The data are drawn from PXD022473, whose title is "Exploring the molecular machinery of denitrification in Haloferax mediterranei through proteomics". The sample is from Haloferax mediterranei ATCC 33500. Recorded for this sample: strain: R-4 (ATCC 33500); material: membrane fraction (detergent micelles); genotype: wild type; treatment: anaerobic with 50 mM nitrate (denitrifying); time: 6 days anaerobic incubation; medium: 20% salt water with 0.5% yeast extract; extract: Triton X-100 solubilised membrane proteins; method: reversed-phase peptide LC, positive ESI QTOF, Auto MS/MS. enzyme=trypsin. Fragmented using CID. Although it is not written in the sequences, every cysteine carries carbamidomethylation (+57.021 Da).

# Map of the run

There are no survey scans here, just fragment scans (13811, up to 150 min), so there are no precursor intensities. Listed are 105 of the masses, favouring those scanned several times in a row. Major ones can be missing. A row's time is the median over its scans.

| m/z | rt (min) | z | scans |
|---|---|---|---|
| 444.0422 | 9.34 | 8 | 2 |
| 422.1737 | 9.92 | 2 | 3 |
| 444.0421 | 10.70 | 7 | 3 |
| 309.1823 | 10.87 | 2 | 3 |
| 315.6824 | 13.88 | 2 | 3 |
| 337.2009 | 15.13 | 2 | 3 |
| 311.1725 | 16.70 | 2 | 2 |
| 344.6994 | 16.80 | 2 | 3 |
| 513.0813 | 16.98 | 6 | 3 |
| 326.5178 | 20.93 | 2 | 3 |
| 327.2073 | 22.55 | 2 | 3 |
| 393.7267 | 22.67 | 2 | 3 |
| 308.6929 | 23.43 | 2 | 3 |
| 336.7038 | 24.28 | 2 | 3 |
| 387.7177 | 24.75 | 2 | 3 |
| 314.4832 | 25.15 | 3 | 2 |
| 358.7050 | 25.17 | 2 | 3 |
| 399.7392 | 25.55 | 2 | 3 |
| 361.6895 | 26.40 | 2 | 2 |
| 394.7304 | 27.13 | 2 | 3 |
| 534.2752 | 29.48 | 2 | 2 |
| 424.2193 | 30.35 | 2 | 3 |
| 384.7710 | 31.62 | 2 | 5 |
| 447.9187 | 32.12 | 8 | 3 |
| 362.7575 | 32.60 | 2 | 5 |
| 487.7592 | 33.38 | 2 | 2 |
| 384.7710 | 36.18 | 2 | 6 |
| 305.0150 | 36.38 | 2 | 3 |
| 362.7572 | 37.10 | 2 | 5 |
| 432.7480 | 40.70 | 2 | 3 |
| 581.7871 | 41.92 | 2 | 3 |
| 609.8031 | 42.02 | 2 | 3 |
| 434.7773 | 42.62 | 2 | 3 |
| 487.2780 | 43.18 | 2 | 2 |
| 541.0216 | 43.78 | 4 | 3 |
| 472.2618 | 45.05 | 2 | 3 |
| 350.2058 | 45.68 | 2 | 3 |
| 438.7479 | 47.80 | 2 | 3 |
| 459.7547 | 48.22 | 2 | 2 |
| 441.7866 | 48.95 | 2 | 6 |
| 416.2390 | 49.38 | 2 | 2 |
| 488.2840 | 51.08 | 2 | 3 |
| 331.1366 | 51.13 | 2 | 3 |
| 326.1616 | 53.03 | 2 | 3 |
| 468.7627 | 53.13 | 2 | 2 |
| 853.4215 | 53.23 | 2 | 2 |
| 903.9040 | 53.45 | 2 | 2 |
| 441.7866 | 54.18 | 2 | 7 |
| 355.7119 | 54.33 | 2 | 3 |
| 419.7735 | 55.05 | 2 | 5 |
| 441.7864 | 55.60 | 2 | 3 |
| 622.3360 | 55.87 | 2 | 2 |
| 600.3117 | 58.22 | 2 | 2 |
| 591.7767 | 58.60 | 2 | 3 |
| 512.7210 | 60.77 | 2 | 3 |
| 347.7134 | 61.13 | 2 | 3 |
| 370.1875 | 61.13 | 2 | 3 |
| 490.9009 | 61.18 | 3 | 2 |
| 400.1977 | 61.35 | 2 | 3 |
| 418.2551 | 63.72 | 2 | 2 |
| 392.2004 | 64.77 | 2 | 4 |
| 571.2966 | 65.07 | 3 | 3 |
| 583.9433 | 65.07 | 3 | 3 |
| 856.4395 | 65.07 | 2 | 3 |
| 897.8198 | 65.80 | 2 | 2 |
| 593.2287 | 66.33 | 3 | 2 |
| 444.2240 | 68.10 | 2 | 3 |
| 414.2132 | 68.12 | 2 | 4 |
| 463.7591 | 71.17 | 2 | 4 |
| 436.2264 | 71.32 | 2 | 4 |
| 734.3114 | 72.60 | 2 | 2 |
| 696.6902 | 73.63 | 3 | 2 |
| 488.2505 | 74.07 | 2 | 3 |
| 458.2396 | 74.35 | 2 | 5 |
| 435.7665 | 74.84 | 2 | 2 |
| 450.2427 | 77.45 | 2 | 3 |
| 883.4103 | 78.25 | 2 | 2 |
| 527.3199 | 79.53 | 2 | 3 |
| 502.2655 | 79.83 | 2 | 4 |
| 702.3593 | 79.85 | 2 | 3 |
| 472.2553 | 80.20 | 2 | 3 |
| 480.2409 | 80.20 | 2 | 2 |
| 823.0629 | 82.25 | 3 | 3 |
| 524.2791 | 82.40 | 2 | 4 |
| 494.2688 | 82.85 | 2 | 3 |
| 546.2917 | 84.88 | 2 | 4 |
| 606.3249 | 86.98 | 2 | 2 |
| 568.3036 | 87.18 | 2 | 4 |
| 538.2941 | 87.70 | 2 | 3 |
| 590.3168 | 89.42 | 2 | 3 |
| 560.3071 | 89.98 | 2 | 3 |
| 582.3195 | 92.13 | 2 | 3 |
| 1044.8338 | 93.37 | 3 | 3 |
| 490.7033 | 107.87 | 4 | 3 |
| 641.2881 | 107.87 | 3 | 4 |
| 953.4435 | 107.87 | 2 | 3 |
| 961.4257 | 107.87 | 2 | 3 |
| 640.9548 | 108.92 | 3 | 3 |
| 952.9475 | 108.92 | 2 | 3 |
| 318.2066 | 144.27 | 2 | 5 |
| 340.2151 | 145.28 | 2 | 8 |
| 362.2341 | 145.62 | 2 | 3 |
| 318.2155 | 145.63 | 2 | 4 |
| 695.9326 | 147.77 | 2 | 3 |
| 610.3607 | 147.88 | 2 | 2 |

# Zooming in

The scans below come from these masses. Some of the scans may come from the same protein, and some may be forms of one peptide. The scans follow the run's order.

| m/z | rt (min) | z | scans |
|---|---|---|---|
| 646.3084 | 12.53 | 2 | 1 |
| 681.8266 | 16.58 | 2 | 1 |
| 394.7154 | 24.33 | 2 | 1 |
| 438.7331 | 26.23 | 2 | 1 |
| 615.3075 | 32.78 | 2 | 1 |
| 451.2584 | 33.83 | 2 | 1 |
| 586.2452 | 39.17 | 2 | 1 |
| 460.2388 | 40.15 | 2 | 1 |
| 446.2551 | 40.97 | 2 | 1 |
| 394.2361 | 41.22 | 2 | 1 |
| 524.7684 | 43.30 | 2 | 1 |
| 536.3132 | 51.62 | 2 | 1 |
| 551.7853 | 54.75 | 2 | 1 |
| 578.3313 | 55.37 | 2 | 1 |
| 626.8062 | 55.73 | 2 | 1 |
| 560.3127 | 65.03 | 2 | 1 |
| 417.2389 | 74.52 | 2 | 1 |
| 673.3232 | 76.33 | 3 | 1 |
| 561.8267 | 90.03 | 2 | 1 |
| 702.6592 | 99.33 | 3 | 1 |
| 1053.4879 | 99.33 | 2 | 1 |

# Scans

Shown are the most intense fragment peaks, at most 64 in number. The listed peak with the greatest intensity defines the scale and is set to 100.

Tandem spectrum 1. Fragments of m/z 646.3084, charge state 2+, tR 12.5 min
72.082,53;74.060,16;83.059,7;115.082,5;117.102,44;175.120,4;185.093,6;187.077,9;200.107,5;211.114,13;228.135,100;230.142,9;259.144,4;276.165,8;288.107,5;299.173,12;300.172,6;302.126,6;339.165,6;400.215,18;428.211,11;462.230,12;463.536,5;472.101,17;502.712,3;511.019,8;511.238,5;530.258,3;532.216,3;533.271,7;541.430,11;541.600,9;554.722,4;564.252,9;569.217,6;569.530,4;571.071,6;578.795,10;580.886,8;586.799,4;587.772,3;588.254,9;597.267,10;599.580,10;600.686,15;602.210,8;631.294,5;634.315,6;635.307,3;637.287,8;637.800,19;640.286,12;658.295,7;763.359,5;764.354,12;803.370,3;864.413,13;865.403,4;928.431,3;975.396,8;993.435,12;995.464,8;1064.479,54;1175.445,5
Explained peaks:
y(1) 175.120
y(2) 276.165
y(4) 462.230
y(5) 533.271
y(6) 634.315
y(7) 763.359
y(8) 864.413
y(9) 993.435
y(10) 1064.479
b(2) 228.135
b(3) 299.173
b(4) 428.211
b(6) 658.295
y(2)-NH3 259.144
y(11)-H2O²⁺ 587.772
y(11)-NH3²⁺ 588.254
b(6)-H2O 640.286
precursor-NH3²⁺ 637.800
immonium V 72.082
immonium T 74.060
ID: VQAETETAGETR 99%

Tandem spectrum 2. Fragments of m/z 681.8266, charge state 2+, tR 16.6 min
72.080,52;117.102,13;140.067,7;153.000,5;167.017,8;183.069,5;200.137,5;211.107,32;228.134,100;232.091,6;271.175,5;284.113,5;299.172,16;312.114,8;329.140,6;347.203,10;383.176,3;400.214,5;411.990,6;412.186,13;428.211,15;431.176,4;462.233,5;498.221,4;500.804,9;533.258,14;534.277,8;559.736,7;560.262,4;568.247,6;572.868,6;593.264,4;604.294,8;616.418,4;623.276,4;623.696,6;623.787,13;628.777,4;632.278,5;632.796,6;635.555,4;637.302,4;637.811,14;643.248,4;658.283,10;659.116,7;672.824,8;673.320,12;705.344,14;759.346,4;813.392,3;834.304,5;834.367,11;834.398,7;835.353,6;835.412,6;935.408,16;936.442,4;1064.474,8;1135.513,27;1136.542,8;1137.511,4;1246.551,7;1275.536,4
Compared with scan 1, the neutral mass is about 71.04 Da heavier. Shared peaks include scan 1's b(2), b(3) and b(4). Shifted by that mass: that scan's y(2) to 347.203 (y(3) here), y(4) to 533.258 (y(5) here), y(5) to 604.294 (y(6) here), y(6) to 705.344 (y(7) here), y(7) to 834.398 (y(8) here).
Explained peaks:
y(3) 347.203
y(5) 533.258
y(6) 604.294
y(7) 705.344
y(8) 834.398
y(10) 1064.474
y(11) 1135.513
y(12)²⁺ 632.278
b(2) 228.134
b(3) 299.172
b(4) 428.211
b(7) 759.346
b(12)²⁺ 637.302
y(12)-NH3 1246.551
y(12)-H2O²⁺ 623.276
y(12)-NH3²⁺ 623.787
b(2)-NH3 211.107
b(12)-NH3²⁺ 628.777
a(2) 200.137
a(3) 271.175
a(4) 400.214
precursor-H2O²⁺ 672.824
precursor-NH3²⁺ 673.320
int(QAE) 329.140
int(AETE) 431.176
immonium V 72.080
ID: VQAETETAGETRA 99%

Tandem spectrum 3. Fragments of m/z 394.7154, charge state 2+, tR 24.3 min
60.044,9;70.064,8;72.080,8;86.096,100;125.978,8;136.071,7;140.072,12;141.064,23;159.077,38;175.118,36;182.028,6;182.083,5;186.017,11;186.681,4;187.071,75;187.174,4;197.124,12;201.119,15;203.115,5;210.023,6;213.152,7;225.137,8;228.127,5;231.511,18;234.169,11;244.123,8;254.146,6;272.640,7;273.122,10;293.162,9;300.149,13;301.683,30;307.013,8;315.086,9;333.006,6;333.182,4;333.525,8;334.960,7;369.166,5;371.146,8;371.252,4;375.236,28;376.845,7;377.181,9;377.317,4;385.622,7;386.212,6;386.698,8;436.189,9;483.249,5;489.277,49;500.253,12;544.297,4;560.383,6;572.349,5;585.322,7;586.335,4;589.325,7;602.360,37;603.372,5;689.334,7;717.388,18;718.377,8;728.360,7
Explained peaks:
y(1) 175.118
y(3) 375.236
y(4) 489.277
y(5) 602.360
y(5)²⁺ 301.683
y(6) 717.388
b(2) 187.071
a(2) 159.077
immonium S 60.044
immonium L/I 86.096
ID: ADINSLR 98%

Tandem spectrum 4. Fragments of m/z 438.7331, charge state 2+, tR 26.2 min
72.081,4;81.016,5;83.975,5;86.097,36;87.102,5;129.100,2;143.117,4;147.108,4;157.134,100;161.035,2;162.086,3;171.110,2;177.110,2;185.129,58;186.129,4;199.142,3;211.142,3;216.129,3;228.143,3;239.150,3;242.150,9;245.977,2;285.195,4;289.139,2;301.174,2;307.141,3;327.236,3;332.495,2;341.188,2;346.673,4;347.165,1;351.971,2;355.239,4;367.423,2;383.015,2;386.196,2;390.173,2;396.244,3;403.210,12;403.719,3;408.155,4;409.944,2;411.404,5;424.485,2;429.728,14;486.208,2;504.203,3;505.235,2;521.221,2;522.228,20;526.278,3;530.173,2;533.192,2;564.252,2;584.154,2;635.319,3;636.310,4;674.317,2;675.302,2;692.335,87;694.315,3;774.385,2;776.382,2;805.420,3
Explained peaks:
y(2) 307.141
y(4) 522.228
y(5) 635.319
y(6) 692.335
y(6)²⁺ 346.673
y(7) 805.420
y(7)²⁺ 403.210
b(2) 185.129
b(3) 242.150
b(4) 355.239
y(1)-H2O 129.100
y(6)-H2O 674.317
y(6)-NH3 675.302
a(2) 157.134
a(4) 327.236
precursor-H2O²⁺ 429.728
immonium L/I 86.097
ID: ALGINTCK 98%

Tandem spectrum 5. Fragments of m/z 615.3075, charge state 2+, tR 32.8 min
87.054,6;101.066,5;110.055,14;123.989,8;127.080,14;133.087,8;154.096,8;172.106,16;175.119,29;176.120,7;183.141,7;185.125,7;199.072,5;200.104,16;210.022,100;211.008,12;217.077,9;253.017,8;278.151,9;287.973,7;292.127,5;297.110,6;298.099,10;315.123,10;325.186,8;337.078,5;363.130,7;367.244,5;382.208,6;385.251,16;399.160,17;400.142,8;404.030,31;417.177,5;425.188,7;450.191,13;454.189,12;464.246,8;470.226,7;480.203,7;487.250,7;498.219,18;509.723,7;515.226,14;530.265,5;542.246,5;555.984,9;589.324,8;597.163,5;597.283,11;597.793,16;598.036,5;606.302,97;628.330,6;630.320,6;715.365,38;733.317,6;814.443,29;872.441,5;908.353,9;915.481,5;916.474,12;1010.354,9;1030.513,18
Explained peaks:
y(1) 175.119
y(3) 385.251
y(5) 628.330
y(6) 715.365
y(7) 814.443
y(8) 915.481
y(9) 1030.513
b(2) 200.104
b(3) 315.123
y(3)-H2O 367.244
b(3)-NH3 298.099
b(5)-NH3 498.219
a(2) 172.106
precursor-H2O²⁺ 606.302
int(NPL) 325.186
immonium N 87.054
ID: QADTVSENPLR 99%

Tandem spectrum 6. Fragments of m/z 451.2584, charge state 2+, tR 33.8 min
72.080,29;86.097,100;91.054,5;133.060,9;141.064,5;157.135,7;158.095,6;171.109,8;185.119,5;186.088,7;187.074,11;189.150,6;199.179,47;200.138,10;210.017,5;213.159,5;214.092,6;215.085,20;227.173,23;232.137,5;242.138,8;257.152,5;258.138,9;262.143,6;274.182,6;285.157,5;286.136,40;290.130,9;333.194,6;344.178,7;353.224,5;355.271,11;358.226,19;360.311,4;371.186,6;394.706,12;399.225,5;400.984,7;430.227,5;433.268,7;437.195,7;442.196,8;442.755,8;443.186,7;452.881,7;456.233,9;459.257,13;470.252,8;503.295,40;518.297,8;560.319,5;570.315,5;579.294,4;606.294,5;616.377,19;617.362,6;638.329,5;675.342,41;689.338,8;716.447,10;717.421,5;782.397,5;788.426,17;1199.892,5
Explained peaks:
y(3) 333.194
y(5) 503.295
y(6) 616.377
y(7)²⁺ 358.226
b(2) 187.074
b(3) 286.136
b(4) 399.225
b(5) 470.252
y(1)-NH3 158.095
immonium V 72.080
immonium L/I 86.097
ID: ADVIAVASR 95%

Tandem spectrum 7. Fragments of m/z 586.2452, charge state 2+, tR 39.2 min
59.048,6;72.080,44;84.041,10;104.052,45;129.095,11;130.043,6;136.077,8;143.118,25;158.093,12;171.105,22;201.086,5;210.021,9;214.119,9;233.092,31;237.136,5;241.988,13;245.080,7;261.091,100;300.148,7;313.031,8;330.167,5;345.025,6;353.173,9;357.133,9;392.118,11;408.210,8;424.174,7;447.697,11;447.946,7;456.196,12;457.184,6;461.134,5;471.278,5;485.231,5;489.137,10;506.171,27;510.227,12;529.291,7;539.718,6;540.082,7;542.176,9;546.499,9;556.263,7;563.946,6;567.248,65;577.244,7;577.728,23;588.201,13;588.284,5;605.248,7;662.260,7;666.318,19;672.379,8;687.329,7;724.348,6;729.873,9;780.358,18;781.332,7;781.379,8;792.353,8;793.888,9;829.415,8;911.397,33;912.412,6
Explained peaks:
y(4) 510.227
y(5) 567.248
y(6) 666.318
y(7) 780.358
y(8) 911.397
b(2) 261.091
b(4) 506.171
b(6) 662.260
y(1)-NH3 158.093
a(2) 233.092
precursor-H2O²⁺ 577.244
precursor-NH3²⁺ 577.728
int(NV) 214.119
immonium V 72.080
immonium M 104.052
immonium Y 136.077
ID: MEMNVGGYDR 99%

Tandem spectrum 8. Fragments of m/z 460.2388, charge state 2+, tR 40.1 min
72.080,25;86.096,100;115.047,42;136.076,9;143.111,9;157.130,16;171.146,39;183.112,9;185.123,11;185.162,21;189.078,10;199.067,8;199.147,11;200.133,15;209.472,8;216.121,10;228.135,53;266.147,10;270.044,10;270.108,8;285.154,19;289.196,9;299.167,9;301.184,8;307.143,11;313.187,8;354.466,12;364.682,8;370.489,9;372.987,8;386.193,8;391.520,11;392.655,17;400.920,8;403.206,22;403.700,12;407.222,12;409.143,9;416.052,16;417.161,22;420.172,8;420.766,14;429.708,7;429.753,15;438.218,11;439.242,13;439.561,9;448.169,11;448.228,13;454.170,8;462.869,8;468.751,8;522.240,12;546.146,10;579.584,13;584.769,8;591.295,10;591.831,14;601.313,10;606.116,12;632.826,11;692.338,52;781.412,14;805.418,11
Compared with scan 4, the neutral mass is about 43.01 Da heavier. The peaks in common include scan 4's y(2), y(4), y(6) and y(7). Shifted by that mass: scan 4's b(2) to 228.135, b(3) to 285.154.
Explained peaks:
y(2) 307.143
y(4) 522.240
y(6) 692.338
y(7) 805.418
b(2) 228.135
b(3) 285.154
immonium L/I 86.096
ID: [+43.0058]-ALGINTCK 85%

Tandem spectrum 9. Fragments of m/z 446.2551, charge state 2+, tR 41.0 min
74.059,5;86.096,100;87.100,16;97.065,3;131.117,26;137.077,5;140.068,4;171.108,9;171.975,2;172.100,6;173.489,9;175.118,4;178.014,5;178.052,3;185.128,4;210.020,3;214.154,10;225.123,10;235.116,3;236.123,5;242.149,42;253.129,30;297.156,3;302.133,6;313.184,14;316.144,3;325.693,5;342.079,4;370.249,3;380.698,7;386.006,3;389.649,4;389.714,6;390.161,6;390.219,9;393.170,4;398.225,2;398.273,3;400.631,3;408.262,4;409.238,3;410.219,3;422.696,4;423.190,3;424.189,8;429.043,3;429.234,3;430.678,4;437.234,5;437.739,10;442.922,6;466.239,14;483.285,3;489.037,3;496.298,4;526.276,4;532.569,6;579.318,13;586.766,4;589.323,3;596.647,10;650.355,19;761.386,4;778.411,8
Explained peaks:
y(2) 253.129
y(5) 466.239
y(6) 579.318
y(7) 650.355
y(8) 778.411
y(8)²⁺ 389.714
b(2) 242.149
b(3) 313.184
b(5) 483.285
y(2)-H2O 235.116
y(8)-NH3 761.386
b(2)-NH3 225.123
b(4)-H2O 408.262
b(4)-NH3 409.238
a(2) 214.154
precursor-NH3²⁺ 437.739
int(AL) 185.128
immonium L/I 86.096
immonium L/I isotope 87.100
ID: IQALGGVPH 99%

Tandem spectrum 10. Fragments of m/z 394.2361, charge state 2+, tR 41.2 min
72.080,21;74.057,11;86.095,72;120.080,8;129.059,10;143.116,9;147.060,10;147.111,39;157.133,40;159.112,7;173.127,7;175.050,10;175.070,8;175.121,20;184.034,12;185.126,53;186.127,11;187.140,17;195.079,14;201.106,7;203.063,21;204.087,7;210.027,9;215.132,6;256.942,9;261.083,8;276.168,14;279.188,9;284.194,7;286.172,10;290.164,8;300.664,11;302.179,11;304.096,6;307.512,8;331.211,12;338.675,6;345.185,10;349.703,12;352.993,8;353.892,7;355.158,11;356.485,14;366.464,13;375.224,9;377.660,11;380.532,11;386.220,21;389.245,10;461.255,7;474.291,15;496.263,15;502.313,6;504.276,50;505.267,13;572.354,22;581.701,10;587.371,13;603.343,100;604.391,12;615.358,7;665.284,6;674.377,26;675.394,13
Explained peaks:
y(1) 175.121
y(2) 276.168
y(3) 389.245
y(4) 504.276
y(5) 603.343
y(5)²⁺ 302.179
y(6) 674.377
b(2) 185.126
b(3) 284.194
a(2) 157.133
immonium V 72.080
immonium L/I 86.095
ID: LAVDLTR 99%

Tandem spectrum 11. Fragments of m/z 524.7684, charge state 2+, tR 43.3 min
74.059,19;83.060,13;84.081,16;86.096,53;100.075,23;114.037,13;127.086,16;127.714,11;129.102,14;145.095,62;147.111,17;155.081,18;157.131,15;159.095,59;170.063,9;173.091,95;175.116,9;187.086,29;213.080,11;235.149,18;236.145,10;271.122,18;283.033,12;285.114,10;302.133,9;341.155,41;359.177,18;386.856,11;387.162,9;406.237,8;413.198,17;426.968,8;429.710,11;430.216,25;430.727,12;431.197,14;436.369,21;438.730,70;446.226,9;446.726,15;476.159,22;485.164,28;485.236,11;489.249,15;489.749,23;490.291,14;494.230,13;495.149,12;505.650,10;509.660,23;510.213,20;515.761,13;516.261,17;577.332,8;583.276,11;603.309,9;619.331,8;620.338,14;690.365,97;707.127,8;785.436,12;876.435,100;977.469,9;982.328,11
Explained peaks:
y(1) 147.111
y(4) 490.291
y(5) 619.331
y(6) 690.365
y(7) 876.435
y(7)²⁺ 438.730
y(8)²⁺ 489.249
b(2) 173.091
b(3) 359.177
b(4) 430.216
y(1)-H2O 129.102
b(2)-H2O 155.081
b(3)-H2O 341.155
a(2) 145.095
precursor-H2O²⁺ 515.761
precursor-NH3²⁺ 516.261
int(AET) 302.133
immonium T 74.059
immonium K-NH3 84.081
immonium L/I 86.096
immonium W 159.095
ID: ATWAETIEK 98%

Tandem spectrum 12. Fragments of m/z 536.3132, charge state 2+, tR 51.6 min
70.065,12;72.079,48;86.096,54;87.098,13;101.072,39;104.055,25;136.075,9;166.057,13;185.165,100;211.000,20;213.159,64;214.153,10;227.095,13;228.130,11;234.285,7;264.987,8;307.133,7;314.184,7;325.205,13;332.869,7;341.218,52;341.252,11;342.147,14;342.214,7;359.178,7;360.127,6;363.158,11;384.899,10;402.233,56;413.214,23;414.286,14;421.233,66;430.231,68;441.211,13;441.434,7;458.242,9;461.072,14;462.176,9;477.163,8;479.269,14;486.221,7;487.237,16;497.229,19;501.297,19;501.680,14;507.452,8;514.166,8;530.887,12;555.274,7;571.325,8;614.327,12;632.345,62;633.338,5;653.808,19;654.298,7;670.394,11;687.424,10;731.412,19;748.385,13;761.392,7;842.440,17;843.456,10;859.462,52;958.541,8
Explained peaks:
y(4) 402.233
y(5) 501.297
y(6) 632.345
y(7) 731.412
y(8) 859.462
y(8)²⁺ 430.231
y(9) 958.541
b(2) 213.159
b(3) 341.218
b(5) 571.325
b(6) 670.394
y(6)-H2O 614.327
y(8)-NH3 842.440
y(8)-H2O²⁺ 421.233
a(2) 185.165
int(VQVM) 458.242
immonium P 70.065
immonium V 72.079
immonium L/I 86.096
immonium Q 101.072
immonium M 104.055
immonium L/I isotope 87.098
ID: LVQVMVPTGK 99%

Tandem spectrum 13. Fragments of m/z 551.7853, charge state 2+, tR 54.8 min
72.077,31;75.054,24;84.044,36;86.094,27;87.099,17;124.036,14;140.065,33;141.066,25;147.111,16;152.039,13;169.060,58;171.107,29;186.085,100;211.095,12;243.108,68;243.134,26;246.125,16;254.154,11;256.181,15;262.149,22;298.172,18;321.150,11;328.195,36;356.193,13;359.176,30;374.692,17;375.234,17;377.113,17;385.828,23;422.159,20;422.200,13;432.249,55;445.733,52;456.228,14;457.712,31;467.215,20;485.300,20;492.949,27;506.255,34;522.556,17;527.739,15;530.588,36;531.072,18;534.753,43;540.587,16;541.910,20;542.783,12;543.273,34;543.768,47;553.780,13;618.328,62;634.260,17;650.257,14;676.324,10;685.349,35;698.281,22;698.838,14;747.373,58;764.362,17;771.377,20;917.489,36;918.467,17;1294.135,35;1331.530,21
Explained peaks:
y(2) 262.149
y(3) 375.234
y(4) 432.249
y(5) 618.328
y(6) 747.373
y(8) 917.489
b(2) 186.085
b(3) 243.108
b(4) 356.193
b(2)-NH3 169.060
b(5)-H2O 467.215
a(4) 328.195
precursor-H2O²⁺ 542.783
precursor-NH3²⁺ 543.273
immonium E-H2O 84.044
immonium L/I 86.094
ID: GQGIEWGLSR 99%

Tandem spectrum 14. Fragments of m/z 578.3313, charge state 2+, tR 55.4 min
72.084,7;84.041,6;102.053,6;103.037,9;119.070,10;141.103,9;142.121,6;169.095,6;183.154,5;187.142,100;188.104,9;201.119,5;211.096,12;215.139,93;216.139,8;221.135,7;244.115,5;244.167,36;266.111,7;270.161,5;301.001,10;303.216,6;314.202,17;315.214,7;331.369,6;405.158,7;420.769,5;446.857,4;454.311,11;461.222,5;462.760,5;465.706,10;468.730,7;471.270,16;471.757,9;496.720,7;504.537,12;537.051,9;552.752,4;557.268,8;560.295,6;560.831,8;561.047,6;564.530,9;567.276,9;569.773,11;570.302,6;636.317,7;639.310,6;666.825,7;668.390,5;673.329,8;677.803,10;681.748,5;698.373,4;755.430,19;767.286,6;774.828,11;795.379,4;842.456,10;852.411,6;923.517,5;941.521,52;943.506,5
Explained peaks:
y(2) 244.167
y(4) 454.311
y(6) 668.390
y(7) 755.430
y(8) 842.456
y(9) 941.521
y(9)²⁺ 471.270
b(2) 215.139
b(3) 314.202
y(9)-H2O 923.517
y(9)-NH3²⁺ 462.760
a(2) 187.142
immonium V 72.084
ID: TIVSSVDPIPK 99%

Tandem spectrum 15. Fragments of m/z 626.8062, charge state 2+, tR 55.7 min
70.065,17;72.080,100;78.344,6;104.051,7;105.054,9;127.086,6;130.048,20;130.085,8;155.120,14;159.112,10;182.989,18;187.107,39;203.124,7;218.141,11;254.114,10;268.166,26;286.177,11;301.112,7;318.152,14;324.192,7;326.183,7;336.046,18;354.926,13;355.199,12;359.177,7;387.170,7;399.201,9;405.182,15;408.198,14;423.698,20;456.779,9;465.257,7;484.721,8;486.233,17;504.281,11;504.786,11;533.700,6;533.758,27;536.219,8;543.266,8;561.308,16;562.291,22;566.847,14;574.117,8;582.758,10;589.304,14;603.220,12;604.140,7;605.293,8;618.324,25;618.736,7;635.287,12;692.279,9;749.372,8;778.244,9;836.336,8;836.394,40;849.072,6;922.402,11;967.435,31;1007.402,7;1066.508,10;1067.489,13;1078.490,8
Explained peaks:
y(5) 561.308
y(6) 618.324
y(7) 749.372
y(8) 836.394
y(9) 967.435
y(10) 1066.508
y(10)²⁺ 533.758
b(2) 187.107
b(3) 286.177
b(6) 635.287
y(1)-NH3 130.085
b(3)-H2O 268.166
b(4)-H2O 399.201
b(5)-H2O 486.233
a(2) 159.112
int(SVMS) 405.182
immonium P 70.065
immonium V 72.080
immonium M 104.051
ID: VSVMSMGPPGYK 99%

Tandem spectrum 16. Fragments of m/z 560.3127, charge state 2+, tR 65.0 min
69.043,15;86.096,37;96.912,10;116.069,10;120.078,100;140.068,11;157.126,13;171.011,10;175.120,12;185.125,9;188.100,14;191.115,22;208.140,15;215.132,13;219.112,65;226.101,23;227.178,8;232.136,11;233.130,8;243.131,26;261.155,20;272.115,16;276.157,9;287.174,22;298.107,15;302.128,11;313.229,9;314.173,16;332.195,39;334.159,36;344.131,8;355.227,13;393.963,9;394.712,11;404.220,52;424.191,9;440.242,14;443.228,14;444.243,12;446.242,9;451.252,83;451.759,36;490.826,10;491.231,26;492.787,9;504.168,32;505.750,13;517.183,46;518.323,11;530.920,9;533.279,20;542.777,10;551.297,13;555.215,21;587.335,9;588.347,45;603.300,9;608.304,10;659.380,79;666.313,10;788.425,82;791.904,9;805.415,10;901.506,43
Explained peaks:
y(1) 175.120
y(3) 404.220
y(5) 588.347
y(6) 659.380
y(7) 788.425
y(7)²⁺ 394.712
y(8) 901.506
y(8)²⁺ 451.252
b(2) 219.112
b(3) 332.195
b(4)-H2O 443.228
a(2) 191.115
precursor-H2O²⁺ 551.297
int(LE) 243.131
int(ALE) 314.173
immonium L/I 86.096
immonium F 120.078
ID: FALEAALQTR 99%

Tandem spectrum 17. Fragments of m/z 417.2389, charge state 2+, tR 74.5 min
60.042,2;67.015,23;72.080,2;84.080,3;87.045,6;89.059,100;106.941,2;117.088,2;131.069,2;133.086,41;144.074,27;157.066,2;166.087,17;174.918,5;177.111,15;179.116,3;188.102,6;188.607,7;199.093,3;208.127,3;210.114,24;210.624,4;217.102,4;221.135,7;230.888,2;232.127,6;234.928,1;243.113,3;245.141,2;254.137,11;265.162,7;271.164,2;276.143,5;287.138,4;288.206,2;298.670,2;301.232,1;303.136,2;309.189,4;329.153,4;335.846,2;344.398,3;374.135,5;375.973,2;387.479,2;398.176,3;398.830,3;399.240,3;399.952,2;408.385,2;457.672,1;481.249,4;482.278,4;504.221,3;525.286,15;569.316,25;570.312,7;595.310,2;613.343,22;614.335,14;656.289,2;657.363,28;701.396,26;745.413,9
Explained peaks: none made
ID: not identified

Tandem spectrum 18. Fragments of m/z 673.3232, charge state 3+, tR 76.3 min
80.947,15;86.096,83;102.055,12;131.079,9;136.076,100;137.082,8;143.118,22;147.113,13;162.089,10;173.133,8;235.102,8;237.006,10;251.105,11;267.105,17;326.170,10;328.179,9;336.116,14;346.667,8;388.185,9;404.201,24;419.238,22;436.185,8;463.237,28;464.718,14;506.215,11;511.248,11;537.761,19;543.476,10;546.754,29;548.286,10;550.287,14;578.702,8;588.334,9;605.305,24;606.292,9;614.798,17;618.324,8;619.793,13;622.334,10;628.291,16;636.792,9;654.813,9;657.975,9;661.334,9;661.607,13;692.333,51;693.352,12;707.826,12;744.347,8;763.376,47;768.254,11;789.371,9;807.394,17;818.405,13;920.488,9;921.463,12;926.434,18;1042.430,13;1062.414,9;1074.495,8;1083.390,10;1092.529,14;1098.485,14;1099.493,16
Explained peaks:
y(3) 419.238
y(4) 548.286
y(5) 605.305
y(6) 692.333
y(6)²⁺ 346.667
y(7) 763.376
y(8) 926.434
y(10) 1098.485
y(11)²⁺ 606.292
b(2) 267.105
b(5) 550.287
b(8) 807.394
b(8)²⁺ 404.201
b(9) 920.488
b(11) 1092.529
b(12)²⁺ 628.291
b(8)-H2O 789.371
b(11)-H2O 1074.495
b(11)-H2O²⁺ 537.761
b(13)-H2O²⁺ 654.813
a(1) 102.055
int(GDY) 336.116
immonium L/I 86.096
immonium Y 136.076
y(10) isotope 1099.493
ID: EHIGLAEGLGDYASGEMLR 99%

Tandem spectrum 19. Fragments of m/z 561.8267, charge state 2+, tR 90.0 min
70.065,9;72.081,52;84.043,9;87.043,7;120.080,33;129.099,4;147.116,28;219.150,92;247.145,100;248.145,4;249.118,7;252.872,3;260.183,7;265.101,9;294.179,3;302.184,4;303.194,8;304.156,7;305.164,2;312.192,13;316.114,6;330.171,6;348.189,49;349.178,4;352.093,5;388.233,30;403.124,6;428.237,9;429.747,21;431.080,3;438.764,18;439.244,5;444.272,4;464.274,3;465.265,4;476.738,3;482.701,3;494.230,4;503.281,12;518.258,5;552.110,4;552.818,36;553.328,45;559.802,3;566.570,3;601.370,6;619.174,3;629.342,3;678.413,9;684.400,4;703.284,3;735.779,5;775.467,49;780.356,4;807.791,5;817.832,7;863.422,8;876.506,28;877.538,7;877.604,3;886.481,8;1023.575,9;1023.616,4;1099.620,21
Explained peaks:
y(1) 147.116
y(6) 678.413
y(7) 775.467
y(7)²⁺ 388.233
y(8) 876.506
y(8)²⁺ 438.764
y(9) 1023.575
b(2) 247.145
b(3) 348.189
y(8)-H2O²⁺ 429.747
y(9)-H2O²⁺ 503.281
a(2) 219.150
precursor-H2O²⁺ 552.818
precursor-NH3²⁺ 553.328
int(TPL-H2O) 294.179
int(TPL) 312.192
immonium P 70.065
immonium V 72.081
immonium F 120.080
ID: VFTPLTGFLK 90%

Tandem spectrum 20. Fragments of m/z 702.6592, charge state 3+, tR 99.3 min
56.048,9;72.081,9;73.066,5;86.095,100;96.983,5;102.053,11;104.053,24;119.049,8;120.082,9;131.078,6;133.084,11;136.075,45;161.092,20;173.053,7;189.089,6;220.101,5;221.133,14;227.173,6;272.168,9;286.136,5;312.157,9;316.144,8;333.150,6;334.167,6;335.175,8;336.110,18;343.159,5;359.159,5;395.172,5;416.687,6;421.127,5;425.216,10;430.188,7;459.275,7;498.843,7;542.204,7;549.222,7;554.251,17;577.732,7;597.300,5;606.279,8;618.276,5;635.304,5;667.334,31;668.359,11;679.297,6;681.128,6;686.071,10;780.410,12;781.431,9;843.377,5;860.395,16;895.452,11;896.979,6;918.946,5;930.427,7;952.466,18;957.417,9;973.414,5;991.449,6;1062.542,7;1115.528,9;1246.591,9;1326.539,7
Explained peaks:
y(3) 425.216
y(4) 554.251
y(5) 667.334
y(5)²⁺ 334.167
y(6) 780.410
y(7) 895.452
y(8) 952.466
y(9) 1115.528
y(10) 1246.591
b(2) 189.089
b(6) 618.276
b(8) 860.395
b(9) 991.449
b(12) 1326.539
y(11)-H2O²⁺ 679.297
b(8)-NH3 843.377
b(9)-H2O 973.414
a(2) 161.092
int(GD) 173.053
int(II) 227.173
int(GDI) 286.136
int(NDL) 343.159
int(LSND) 430.188
immonium L/I 86.095
immonium E 102.053
immonium M 104.053
immonium Y 136.075
ID: TSLSNDLEMYGDIIESYR 99%

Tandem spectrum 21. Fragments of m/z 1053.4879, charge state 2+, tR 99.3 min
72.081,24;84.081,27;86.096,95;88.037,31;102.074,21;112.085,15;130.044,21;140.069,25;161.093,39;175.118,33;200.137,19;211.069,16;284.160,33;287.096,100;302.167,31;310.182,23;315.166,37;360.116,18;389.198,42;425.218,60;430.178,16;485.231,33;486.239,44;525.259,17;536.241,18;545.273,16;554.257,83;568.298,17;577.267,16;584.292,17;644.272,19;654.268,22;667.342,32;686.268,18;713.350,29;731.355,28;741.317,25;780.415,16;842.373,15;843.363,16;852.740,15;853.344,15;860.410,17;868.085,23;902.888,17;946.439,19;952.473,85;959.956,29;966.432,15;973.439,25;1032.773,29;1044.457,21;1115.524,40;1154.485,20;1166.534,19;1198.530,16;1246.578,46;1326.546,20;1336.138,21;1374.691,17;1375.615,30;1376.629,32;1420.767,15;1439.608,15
The same neutral mass as scan 20, in a different charge state and at about the same time. Recurring here: that scan's b(12), y(3), y(4), y(5), y(6), y(8), y(9) and y(10).
Explained peaks:
y(1) 175.118
y(3) 425.218
y(4) 554.257
y(5) 667.342
y(6) 780.415
y(8) 952.473
y(9) 1115.524
y(10) 1246.578
y(11) 1375.615
b(3) 302.167
b(4) 389.198
b(7) 731.355
b(8) 860.410
b(10) 1154.485
b(12) 1326.546
b(13) 1439.608
y(4)-H2O 536.241
b(3)-H2O 284.160
b(5)-H2O 485.231
b(7)-H2O 713.350
b(8)-H2O 842.373
b(8)-NH3 843.363
b(9)-H2O 973.439
a(2) 161.093
int(LSN) 315.166
immonium L/I 86.096
immonium R-NH3 112.085
y(11) isotope 1376.629
ID: TSLSNDLEMYGDIIESYR 99%

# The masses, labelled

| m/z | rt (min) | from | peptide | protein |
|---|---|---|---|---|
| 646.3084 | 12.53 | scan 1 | VQAETETAGETR | DUF2892 domain-containing protein (M0J4C7) |
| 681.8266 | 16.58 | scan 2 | VQAETETAGETRA | DUF2892 domain-containing protein (M0J4C7) |
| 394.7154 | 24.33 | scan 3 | ADINSLR | Uncharacterized protein (I3R5G0) |
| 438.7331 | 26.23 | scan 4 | ALGINTCK | DUF2892 domain-containing protein (M0J4C7) |
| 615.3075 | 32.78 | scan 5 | QADTVSENPLR | dps |
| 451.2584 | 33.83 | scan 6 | ADVIAVASR | NYN domain-containing protein (I3R795) |
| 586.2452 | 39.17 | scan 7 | MEMNVGGYDR | DUF2892 domain-containing protein (M0J4C7) |
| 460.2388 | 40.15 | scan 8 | [+43.0058]-ALGINTCK | DUF2892 domain-containing protein (M0J4C7) |
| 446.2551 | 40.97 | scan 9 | IQALGGVPH | dps |
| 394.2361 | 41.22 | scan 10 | LAVDLTR | NYN domain-containing protein (I3R795) |
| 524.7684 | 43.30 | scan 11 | ATWAETIEK | lctP |
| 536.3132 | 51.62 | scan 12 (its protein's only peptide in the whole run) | LVQVMVPTGK | TIGR00341 family protein (I3R652) (rests on one peptide) |
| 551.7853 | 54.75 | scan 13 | GQGIEWGLSR | Uncharacterized protein (I3R5G0) |
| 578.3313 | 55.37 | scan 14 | TIVSSVDPIPK | etfB2 |
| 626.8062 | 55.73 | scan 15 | VSVMSMGPPGYK | etfB2 |
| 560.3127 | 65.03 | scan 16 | FALEAALQTR | etfB2 |
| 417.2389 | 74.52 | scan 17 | no label | - |
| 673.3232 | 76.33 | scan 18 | EHIGLAEGLGDYASGEMLR | dps |
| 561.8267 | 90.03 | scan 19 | VFTPLTGFLK | lctP |
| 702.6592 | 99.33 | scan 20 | TSLSNDLEMYGDIIESYR | dps |
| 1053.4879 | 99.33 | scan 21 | TSLSNDLEMYGDIIESYR | dps |

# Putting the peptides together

- Scans 1, 2, 4, 7 and 8: 4 peptides of DUF2892 domain-containing protein (BM92_07075, M0J4C7). These scans cover residues 1-10 and 68-88 of its 88 residues.
- Scans 3 and 13: 2 peptides of Uncharacterized protein (HFX_1765, I3R5G0). These scans cover residues 71-87 of its 123 residues.
- Scans 5, 9, 18, 20 and 21: 4 peptides of DNA polymerase III subunit beta (dps, I3R581). These scans cover residues 10-20, 84-92 and 116-152 of its 181 residues.
- Scans 6 and 10: 2 peptides of NYN domain-containing protein (HFX_2420, I3R795). These scans cover residues 87-93 and 100-108 of its 159 residues.
- Scans 11 and 19: 2 peptides of Lactate permease (lctP, I3R5I2). These scans cover residues 349-358 and 407-415 of its 570 residues.
- Scans 14, 15 and 16: 3 peptides of Electron transfer flavoprotein beta subunit (etfB2, I3R857). These scans cover residues 41-50, 57-68 and 241-251 of its 290 residues.